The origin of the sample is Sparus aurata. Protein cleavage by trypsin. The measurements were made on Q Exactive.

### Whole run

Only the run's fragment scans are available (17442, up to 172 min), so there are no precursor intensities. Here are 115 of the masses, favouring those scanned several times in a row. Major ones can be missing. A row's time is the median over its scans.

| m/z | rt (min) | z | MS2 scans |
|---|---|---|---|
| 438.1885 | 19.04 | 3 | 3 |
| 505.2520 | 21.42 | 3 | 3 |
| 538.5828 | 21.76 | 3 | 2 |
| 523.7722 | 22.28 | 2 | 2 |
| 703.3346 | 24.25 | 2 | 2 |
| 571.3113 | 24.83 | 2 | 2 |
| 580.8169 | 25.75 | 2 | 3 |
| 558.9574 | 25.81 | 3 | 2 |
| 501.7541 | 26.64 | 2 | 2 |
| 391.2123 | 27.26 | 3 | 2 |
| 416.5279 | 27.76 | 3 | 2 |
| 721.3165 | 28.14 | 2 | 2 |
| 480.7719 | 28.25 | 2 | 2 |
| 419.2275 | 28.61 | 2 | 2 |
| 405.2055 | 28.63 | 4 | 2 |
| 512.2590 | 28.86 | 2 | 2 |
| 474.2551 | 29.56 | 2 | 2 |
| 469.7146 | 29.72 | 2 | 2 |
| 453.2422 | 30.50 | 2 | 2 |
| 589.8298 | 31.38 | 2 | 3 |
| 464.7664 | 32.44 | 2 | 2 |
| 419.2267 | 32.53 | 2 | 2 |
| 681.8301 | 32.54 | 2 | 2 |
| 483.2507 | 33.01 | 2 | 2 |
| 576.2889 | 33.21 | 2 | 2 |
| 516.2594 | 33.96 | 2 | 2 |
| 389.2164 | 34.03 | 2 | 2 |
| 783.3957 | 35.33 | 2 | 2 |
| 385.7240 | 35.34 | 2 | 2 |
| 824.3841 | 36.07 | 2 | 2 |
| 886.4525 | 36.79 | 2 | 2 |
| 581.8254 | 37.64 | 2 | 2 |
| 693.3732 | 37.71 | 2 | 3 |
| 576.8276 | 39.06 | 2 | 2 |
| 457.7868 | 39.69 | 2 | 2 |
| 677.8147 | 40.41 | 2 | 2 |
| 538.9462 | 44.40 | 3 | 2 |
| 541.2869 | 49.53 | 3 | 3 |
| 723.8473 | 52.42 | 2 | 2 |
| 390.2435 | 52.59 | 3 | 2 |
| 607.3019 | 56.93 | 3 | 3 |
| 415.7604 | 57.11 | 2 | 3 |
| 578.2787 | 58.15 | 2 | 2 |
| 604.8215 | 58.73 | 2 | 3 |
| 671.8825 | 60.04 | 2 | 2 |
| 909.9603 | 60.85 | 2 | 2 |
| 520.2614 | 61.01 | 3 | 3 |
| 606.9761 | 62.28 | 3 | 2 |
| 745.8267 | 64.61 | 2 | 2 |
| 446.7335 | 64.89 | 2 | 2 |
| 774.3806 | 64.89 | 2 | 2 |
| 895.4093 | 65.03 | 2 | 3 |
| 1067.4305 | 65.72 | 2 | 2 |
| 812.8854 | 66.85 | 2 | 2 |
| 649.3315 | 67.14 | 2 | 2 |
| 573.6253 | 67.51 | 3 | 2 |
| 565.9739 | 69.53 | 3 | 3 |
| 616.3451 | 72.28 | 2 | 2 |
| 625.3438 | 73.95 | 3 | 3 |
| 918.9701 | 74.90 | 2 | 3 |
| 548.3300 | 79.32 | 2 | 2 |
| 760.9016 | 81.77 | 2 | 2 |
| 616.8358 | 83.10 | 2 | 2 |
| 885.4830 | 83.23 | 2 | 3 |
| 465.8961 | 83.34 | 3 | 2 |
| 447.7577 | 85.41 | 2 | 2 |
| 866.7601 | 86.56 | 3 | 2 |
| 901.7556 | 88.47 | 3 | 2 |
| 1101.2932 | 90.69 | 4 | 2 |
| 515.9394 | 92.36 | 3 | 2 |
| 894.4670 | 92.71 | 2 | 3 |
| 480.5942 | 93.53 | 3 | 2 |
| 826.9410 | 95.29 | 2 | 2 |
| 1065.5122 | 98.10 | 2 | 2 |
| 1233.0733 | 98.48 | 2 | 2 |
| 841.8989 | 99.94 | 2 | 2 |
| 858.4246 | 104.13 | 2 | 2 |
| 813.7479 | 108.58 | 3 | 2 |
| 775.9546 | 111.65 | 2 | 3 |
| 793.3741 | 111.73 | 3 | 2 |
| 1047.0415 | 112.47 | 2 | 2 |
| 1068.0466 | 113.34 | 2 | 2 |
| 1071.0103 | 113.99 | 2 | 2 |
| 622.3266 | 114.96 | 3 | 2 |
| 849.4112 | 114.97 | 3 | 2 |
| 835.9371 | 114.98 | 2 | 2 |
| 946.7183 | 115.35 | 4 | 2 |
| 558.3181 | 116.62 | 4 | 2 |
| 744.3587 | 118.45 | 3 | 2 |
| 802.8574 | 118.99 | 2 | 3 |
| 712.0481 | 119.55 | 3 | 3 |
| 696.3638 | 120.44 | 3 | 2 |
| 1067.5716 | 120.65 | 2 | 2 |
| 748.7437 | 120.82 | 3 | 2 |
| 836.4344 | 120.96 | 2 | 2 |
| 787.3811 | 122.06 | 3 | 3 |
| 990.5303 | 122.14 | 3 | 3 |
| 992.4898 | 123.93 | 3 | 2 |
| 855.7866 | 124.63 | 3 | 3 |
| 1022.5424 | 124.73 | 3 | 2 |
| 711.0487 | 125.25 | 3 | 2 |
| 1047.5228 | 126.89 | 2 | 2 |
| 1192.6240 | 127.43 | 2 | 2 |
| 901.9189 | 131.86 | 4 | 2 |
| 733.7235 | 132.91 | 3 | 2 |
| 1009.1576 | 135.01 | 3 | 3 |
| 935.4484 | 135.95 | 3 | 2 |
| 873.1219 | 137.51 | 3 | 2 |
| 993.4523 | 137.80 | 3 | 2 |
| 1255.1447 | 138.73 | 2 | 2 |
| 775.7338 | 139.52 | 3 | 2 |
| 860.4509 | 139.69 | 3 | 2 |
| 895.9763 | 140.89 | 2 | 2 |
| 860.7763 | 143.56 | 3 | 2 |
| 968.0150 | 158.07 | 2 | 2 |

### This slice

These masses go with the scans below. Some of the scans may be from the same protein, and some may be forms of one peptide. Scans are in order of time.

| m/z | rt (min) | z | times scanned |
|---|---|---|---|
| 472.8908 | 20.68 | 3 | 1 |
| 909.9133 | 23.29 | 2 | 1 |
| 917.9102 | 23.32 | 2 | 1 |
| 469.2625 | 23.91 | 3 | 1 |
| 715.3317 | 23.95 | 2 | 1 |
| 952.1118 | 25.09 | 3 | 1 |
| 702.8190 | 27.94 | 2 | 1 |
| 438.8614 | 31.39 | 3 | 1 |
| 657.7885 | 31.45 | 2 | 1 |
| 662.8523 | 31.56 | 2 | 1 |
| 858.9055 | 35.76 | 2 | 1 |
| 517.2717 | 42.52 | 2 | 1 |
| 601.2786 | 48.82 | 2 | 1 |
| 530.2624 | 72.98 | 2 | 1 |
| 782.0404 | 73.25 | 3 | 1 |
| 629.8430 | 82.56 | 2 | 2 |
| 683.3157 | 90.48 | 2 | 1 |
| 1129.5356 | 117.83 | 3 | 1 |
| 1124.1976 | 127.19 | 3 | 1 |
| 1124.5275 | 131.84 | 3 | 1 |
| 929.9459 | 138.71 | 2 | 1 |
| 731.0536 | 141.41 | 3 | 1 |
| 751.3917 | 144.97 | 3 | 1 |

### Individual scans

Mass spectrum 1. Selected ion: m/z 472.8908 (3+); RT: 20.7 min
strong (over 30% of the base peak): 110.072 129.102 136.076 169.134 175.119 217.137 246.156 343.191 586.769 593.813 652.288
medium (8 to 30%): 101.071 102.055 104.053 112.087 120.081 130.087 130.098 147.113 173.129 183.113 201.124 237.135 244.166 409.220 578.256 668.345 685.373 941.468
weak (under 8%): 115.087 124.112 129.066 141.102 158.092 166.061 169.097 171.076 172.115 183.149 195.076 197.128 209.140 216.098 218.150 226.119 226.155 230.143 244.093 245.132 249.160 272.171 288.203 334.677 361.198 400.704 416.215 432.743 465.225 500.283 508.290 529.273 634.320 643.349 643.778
Matches: {"IMNEEDPERQR": 0.99}
Ions assigned:
mz,ion
175.119,y(1)
230.143,y(3)²⁺
685.373,y(5)
343.191,y(5)²⁺
400.704,y(6)²⁺
465.225,y(7)²⁺
586.769,y(9)²⁺
652.288,y(10)²⁺
245.132,b(2)
158.092,y(1)-NH3
668.345,y(5)-NH3
334.677,y(5)-NH3²⁺
578.256,y(9)-NH3²⁺
643.778,y(10)-NH3²⁺
217.137,a(2)
101.071,imm. Q
102.055,imm. E
104.053,imm. M
112.087,imm. R-NH3

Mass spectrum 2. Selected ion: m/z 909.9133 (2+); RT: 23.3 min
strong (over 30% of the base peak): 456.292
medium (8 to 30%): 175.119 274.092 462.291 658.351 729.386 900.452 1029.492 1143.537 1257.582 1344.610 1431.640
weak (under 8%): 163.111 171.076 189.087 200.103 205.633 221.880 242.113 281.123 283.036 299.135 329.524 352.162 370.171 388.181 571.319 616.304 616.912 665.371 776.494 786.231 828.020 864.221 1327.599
Matches: {"STAGASSNNEGNASDPALR": 0.99}
Ions assigned:
mz,ion
175.119,y(1)
456.292,y(4)
571.319,y(5)
658.351,y(6)
729.386,y(7)
900.452,y(9)
1029.492,y(10)
1143.537,y(11)
1257.582,y(12)
1344.610,y(13)
1431.640,y(14)
189.087,b(2)
388.181,b(5)
171.076,b(2)-H2O
242.113,b(3)-H2O
299.135,b(4)-H2O
370.171,b(5)-H2O
200.103,int(AGA)

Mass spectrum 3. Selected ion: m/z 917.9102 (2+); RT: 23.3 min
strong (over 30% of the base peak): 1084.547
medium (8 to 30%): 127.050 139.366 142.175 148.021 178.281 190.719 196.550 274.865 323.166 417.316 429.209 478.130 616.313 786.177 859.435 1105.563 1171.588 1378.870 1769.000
Matches: {"GSESDSTSPGASGVGGGGGGVR": 0.60}
Ions assigned:
mz,ion
616.313,y(8)
859.435,y(11)
1084.547,y(14)
1171.588,y(15)
127.050,b(2)-H2O

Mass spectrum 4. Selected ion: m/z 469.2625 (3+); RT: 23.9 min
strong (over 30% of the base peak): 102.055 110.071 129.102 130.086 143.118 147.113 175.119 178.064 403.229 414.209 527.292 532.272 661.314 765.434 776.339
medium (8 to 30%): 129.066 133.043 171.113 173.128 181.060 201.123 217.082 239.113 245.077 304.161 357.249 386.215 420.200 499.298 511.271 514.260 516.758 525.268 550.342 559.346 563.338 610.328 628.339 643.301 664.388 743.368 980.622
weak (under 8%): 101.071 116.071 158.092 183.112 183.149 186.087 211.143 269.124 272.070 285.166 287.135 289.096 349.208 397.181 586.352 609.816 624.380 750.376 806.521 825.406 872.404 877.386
Matches: {"C[Carbamidomethyl]QHTVGRPLPLK": 0.90}
Ions assigned:
mz,ion
147.113,y(1)
357.249,y(3)
980.622,y(9)
559.346,y(10)²⁺
289.096,b(2)
420.200,b(7)²⁺
525.268,b(9)²⁺
129.102,y(1)-H2O
130.086,y(1)-NH3
550.342,y(10)-H2O²⁺
272.070,b(2)-NH3
516.758,b(9)-NH3²⁺
133.043,a(1)
101.071,imm. Q
110.071,imm. H
Probably co-isolated: RAGELTDEEVER, 3+, precursor 468.56. Ions: y(1) 175.119, b(3) 285.166, y(2) 304.161, y(3) 403.229, b(4) 414.209, b(5) 527.292, y(4) 532.272, b(6) 628.339, y(5) 661.314, b(7) 743.368, y(6) 776.339, b(8) 872.404, y(7) 877.386

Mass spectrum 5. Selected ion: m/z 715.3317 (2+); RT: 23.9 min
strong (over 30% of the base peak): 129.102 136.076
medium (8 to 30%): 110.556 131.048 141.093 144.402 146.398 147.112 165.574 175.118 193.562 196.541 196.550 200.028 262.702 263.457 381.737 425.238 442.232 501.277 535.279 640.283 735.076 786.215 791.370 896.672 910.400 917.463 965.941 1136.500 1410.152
Matches: not identified

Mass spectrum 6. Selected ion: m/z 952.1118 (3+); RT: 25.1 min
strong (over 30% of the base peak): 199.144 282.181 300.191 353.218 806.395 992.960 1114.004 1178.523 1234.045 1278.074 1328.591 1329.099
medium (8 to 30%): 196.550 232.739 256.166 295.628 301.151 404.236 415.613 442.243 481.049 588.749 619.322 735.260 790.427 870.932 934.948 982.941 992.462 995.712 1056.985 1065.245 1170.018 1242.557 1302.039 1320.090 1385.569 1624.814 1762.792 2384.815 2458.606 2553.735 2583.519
Matches: {"VVTAQENEDEQASSESGGQTPGPQRPR": 0.90}
Ions assigned:
mz,ion
404.236,y(7)²⁺
619.322,y(12)²⁺
806.395,y(16)²⁺
934.948,y(18)²⁺
992.462,y(19)²⁺
1056.985,y(20)²⁺
1114.004,y(21)²⁺
1178.523,y(22)²⁺
1242.557,y(23)²⁺
1278.074,y(24)²⁺
1328.591,y(25)²⁺
199.144,b(2)
300.191,b(3)
790.427,y(7)-NH3
1170.018,y(22)-NH3²⁺
1234.045,y(23)-NH3²⁺
1320.090,y(25)-NH3²⁺
282.181,b(3)-H2O
353.218,b(4)-H2O
301.151,int(TAQ)
992.960,y(19)²⁺ 13C
1329.099,y(25)²⁺ 13C

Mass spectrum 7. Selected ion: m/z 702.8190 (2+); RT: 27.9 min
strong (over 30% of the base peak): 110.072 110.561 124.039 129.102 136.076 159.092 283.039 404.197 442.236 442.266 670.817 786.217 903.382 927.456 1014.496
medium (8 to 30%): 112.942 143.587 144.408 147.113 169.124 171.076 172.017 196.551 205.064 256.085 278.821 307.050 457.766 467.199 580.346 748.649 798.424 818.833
Matches: {"GM[Oxidation]WSEGGGTHTIR": 0.90}
Ions assigned:
mz,ion
798.424,y(8)
927.456,y(9)
1014.496,y(10)
205.064,b(2)
670.817,p-CH4SO²⁺
110.072,imm. H
159.092,imm. W

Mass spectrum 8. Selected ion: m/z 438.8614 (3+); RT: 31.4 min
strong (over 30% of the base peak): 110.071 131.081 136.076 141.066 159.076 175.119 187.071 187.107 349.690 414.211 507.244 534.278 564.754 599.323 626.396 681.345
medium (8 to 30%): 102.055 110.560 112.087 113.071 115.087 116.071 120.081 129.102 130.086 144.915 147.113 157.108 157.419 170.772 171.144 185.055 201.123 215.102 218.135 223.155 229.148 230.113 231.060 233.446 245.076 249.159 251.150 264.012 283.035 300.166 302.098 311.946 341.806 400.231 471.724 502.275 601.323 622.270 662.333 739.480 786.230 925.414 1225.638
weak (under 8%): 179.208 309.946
Matches: {"ADDADEFGYRR": 0.99}
Ions assigned:
mz,ion
175.119,y(1)
349.690,y(5)²⁺
414.211,y(6)²⁺
471.724,y(7)²⁺
507.244,y(8)²⁺
564.754,y(9)²⁺
622.270,y(10)²⁺
187.071,b(2)
302.098,b(3)
157.108,y(1)-H2O
534.278,y(4)-NH3
681.345,y(5)-NH3
925.414,y(7)-NH3
159.076,a(2)
231.060,int(DD)
245.076,int(DE)
102.055,imm. E
112.087,imm. R-NH3
120.081,imm. F
136.076,imm. Y

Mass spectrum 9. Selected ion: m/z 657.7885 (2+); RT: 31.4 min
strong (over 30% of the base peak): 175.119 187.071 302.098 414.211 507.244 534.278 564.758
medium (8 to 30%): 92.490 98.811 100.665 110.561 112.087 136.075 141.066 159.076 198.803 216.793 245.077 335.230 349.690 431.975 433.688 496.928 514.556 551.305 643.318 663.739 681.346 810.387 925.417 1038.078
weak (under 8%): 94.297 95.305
The same neutral mass as scan 8, at another charge and at about the same time. Shared peaks include scan 8's b(2), b(3), y(1), y(5)²⁺, y(6)²⁺, y(8)²⁺ and y(9)²⁺.
Matches: {"ADDADEFGYRR": 0.99}
Ions assigned:
mz,ion
175.119,y(1)
551.305,y(4)
349.690,y(5)²⁺
414.211,y(6)²⁺
507.244,y(8)²⁺
564.758,y(9)²⁺
187.071,b(2)
302.098,b(3)
534.278,y(4)-NH3
681.346,y(5)-NH3
810.387,y(6)-NH3
925.417,y(7)-NH3
159.076,a(2)
245.077,int(DE)
112.087,imm. R-NH3
136.075,imm. Y

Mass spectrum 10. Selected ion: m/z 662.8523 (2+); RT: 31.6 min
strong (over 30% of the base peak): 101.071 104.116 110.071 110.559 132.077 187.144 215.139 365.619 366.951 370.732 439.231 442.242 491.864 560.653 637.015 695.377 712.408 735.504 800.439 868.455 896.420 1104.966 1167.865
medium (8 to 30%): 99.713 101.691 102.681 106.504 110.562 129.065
Matches: {"TLIESADVVYSK": 0.45}
Ions assigned:
mz,ion
868.455,y(8)
215.139,b(2)
187.144,a(2)

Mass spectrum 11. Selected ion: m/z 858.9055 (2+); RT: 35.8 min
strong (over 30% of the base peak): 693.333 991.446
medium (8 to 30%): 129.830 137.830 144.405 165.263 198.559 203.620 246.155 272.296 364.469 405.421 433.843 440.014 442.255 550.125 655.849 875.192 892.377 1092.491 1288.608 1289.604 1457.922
Matches: {"TETPPVTVGSGSENDAR": 0.90}
Ions assigned:
mz,ion
246.155,y(2)
892.377,y(9)
991.446,y(10)
1092.491,y(11)
1288.608,y(13)
693.333,y(14)²⁺
1289.604,y(13) 13C

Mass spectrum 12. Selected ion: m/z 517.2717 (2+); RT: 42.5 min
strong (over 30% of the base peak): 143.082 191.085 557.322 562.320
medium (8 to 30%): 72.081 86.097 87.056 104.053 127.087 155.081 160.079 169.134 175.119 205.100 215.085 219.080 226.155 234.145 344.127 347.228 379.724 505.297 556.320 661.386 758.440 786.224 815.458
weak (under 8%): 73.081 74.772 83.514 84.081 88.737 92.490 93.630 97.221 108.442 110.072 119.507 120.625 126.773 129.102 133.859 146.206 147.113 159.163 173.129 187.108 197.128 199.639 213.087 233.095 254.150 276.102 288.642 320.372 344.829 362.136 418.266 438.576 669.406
Matches: {"SMGPVGSALSK": 0.99}
Ions assigned:
mz,ion
147.113,y(1)
234.145,y(2)
347.228,y(3)
418.266,y(4)
505.297,y(5)
562.320,y(6)
661.386,y(7)
758.440,y(8)
379.724,y(8)²⁺
815.458,y(9)
219.080,b(2)
276.102,b(3)
129.102,y(1)-H2O
191.085,a(2)
254.150,int(GPV)
72.081,imm. V
84.081,imm. K-NH3
86.097,imm. L/I
104.053,imm. M

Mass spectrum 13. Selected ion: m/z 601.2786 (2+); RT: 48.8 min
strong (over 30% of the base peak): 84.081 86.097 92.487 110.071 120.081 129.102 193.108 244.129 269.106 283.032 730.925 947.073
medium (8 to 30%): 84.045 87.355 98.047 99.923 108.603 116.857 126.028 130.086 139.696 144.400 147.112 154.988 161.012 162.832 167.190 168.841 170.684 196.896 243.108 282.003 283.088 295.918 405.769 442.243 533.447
Matches: no confident match

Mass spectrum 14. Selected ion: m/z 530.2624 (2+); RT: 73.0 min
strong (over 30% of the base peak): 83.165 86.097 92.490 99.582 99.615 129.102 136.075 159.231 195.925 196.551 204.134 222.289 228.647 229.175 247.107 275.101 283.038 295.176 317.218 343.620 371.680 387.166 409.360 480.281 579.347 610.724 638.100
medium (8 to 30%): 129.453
Matches: {"EYGMVYLGK": 0.99}
Ions assigned:
mz,ion
204.134,y(2)
317.218,y(3)
480.281,y(4)
579.347,y(5)
129.102,y(1)-H2O
275.101,b(2)-H2O
86.097,imm. L/I
136.075,imm. Y

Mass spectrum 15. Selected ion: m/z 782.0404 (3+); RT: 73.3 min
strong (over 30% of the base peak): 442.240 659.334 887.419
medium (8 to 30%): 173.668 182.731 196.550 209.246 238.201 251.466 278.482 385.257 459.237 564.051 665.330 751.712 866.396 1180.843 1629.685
Matches: {"SNPSHLTELDLSYNNPGDSGVK": 0.60}
Ions assigned:
mz,ion
659.334,y(7)
887.419,y(9)
866.396,b(8)
665.330,int(PSHLTE)

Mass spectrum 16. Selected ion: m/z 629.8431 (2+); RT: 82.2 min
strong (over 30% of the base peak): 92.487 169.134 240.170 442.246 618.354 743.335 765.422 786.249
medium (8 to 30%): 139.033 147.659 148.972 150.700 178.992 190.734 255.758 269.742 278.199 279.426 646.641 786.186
Matches: unidentified

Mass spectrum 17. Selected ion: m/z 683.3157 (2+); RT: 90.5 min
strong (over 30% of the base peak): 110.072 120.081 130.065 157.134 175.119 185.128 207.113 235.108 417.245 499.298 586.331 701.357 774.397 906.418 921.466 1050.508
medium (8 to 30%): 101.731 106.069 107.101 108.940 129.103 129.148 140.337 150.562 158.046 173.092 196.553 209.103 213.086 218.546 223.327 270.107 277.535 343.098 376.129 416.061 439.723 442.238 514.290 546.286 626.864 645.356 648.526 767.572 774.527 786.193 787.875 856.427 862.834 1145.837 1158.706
Matches: no peptide assigned

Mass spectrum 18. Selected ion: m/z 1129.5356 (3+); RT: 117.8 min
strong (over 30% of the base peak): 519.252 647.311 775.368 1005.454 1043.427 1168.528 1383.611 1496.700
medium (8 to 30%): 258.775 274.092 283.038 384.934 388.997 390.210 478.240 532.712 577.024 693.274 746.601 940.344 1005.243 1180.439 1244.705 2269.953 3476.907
Matches: {"SSFRPSPFNDQEQVGTLLSQYTEQQESQR": 0.90}
Ions assigned:
mz,ion
390.210,y(3)
519.252,y(4)
647.311,y(5)
775.368,y(6)
1005.454,y(8)
1168.528,y(9)
1383.611,y(11)
1496.700,y(12)
478.240,b(4)

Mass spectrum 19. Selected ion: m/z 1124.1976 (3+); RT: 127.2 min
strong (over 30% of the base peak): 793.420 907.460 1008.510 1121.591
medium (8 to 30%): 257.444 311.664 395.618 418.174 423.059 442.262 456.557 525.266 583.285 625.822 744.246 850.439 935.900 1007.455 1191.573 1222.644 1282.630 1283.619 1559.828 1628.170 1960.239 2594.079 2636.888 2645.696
Matches: {"GILNNGHSFQVDFVDDTDSSTLTGGPISGTYR": 0.90}
Ions assigned:
mz,ion
583.285,y(5)
793.420,y(7)
850.439,y(8)
907.460,y(9)
1008.510,y(10)
1121.591,y(11)
1222.644,y(12)
1282.630,b(12)

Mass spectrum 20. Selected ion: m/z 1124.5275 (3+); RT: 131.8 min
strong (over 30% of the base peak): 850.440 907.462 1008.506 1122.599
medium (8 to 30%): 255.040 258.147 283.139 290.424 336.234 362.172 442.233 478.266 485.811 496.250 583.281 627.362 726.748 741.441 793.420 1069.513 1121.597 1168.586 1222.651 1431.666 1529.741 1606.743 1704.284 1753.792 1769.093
Relative to scan 19, this peptide measures about 0.99 Da heavier. Recurring here: that scan's y(5), y(7), y(8), y(9), y(10), y(11) and y(12).
Matches: {"GILNN[Deamidated]GHSFQVDFVDDTDSSTLTGGPISGTYR": 0.70, "GILN[Deamidated]NGHSFQVDFVDDTDSSTLTGGPISGTYR": 0.15}
Ions assigned, assuming the first:
mz,ion
496.250,y(4)
583.281,y(5)
793.420,y(7)
850.440,y(8)
907.462,y(9)
1008.506,y(10)
1121.597,y(11)
1222.651,y(12)
1069.513,b(10)
1168.586,b(11)
1529.741,b(14)
283.139,y(5)-H2O²⁺
258.147,int(ISG)
362.172,int(VDF)
1122.599,y(11) 13C

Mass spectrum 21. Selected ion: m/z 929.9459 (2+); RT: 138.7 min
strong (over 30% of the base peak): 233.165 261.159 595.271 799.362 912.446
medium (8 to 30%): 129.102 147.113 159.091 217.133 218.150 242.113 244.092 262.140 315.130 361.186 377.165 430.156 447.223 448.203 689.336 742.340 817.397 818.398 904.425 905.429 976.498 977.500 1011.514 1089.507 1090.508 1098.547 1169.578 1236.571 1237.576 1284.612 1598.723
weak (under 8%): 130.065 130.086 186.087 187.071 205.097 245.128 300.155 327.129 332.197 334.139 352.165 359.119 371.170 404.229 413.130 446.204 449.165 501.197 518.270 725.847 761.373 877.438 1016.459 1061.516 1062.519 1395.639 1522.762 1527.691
Matches: {"FIADQDASVIGFFADDK": 0.99}
Ions assigned:
mz,ion
147.113,y(1)
262.140,y(2)
377.165,y(3)
448.203,y(4)
595.271,y(5)
742.340,y(6)
799.362,y(7)
912.446,y(8)
1011.514,y(9)
1098.547,y(10)
1169.578,y(11)
1284.612,y(12)
1527.691,y(14)
1598.723,y(15)
261.159,b(2)
332.197,b(3)
447.223,b(4)
129.102,y(1)-H2O
130.086,y(1)-NH3
1395.639,y(13)-NH3
233.165,a(2)
187.071,int(AD)
205.097,int(GF)
244.092,int(DQ)
300.155,int(IAD)
315.130,int(ADQ)
334.139,int(FAD)
352.165,int(GFF)
359.119,int(DQD)
430.156,int(ADQD)
449.165,int(FADD)

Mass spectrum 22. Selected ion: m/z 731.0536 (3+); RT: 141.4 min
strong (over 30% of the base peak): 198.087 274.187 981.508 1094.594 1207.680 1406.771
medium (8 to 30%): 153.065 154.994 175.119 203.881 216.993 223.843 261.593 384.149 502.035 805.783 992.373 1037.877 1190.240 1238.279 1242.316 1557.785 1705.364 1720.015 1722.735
Matches: {"GSAANVGEVAQLLDQLHVDVR": 0.90}
Ions assigned:
mz,ion
175.119,y(1)
274.187,y(2)
981.508,y(8)
1094.594,y(9)
1207.680,y(10)
1406.771,y(12)
198.087,b(3)-H2O
384.149,b(5)-NH3

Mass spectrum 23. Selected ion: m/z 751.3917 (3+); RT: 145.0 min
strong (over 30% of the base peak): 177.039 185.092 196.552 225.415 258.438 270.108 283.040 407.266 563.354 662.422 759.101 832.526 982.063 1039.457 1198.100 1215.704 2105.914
Matches: {"YPSFGEAASQPDGLAVVGVFLK": 0.60}
Ions assigned:
mz,ion
407.266,y(3)
563.354,y(5)
662.422,y(6)
832.526,y(8)
270.108,int(PDG)

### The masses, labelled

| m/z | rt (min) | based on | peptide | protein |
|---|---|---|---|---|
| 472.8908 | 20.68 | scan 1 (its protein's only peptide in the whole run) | IMNEEDPERQR | CCDC47 (rests on one peptide) |
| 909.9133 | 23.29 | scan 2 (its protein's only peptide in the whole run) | STAGASSNNEGNASDPALR | si:dkey-29p10.4 (rests on one peptide) |
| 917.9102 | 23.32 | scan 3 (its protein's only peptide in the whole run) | GSESDSTSPGASGVGGGGGGVR (uncertain) | SRGAP2C, if the peptide is right (rests on one peptide) |
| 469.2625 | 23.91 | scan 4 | C[Carbamidomethyl]QHTVGRPLPLK | phosphoenolpyruvate carboxykinase (GTP) (A0A671VLK4) |
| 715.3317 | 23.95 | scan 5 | unassigned | - |
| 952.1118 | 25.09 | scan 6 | VVTAQENEDEQASSESGGQTPGPQRPR | WDR44 |
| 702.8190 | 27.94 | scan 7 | GM[Oxidation]WSEGGGTHTIR | SND1 |
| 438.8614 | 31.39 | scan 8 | ADDADEFGYRR | SND1 |
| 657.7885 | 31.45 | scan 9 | ADDADEFGYRR | SND1 |
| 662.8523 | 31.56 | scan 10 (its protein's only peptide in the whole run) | TLIESADVVYSK (only a guess) | plcl5, if the peptide is right (rests on one peptide) |
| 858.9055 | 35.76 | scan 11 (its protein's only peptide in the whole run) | TETPPVTVGSGSENDAR | MAN1C1 (rests on one peptide) |
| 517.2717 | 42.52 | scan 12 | SMGPVGSALSK | phosphoenolpyruvate carboxykinase (GTP) (A0A671VLK4) |
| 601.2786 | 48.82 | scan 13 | unassigned | - |
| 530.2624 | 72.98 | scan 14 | EYGMVYLGK | SND1 |
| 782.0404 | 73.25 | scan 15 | SNPSHLTELDLSYNNPGDSGVK (uncertain) | NACHT, LRR and PYD domains-containing protein 5-like (A0A671TNV9), if the peptide is right |
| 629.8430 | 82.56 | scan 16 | unassigned | - |
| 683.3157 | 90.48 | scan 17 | unassigned | - |
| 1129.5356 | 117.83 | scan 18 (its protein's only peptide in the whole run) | SSFRPSPFNDQEQVGTLLSQYTEQQESQR | dusp22a (rests on one peptide) |
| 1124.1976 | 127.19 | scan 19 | GILNNGHSFQVDFVDDTDSSTLTGGPISGTYR | cahz |
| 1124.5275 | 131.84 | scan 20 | GILNN[Deamidated]GHSFQVDFVDDTDSSTLTGGPISGTYR (site uncertain) | cahz |
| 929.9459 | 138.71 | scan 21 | FIADQDASVIGFFADDK | PDIA3 |
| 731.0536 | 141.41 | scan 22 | GSAANVGEVAQLLDQLHVDVR | WDR44 |
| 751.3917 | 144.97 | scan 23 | YPSFGEAASQPDGLAVVGVFLK (uncertain) | cahz, if the peptide is right |

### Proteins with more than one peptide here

- Scans 4 and 12: 2 peptides of phosphoenolpyruvate carboxykinase (GTP) (LOC115570473, A0A671VLK4). These scans cover residues 157-167 and 205-216 of its 627 residues.
- Scans 6 and 22: 2 peptides of WD repeat-containing protein 44 (WDR44, A0A671YKR7). These scans cover residues 77-97 and 311-337 of its 907 residues.
- Scans 7, 8, 9 and 14: 3 peptides of Staphylococcal nuclease domain-containing protein (SND1, A0A671Z3A8). These scans cover residues 107-115, 162-174 and 901-911 of its 911 residues.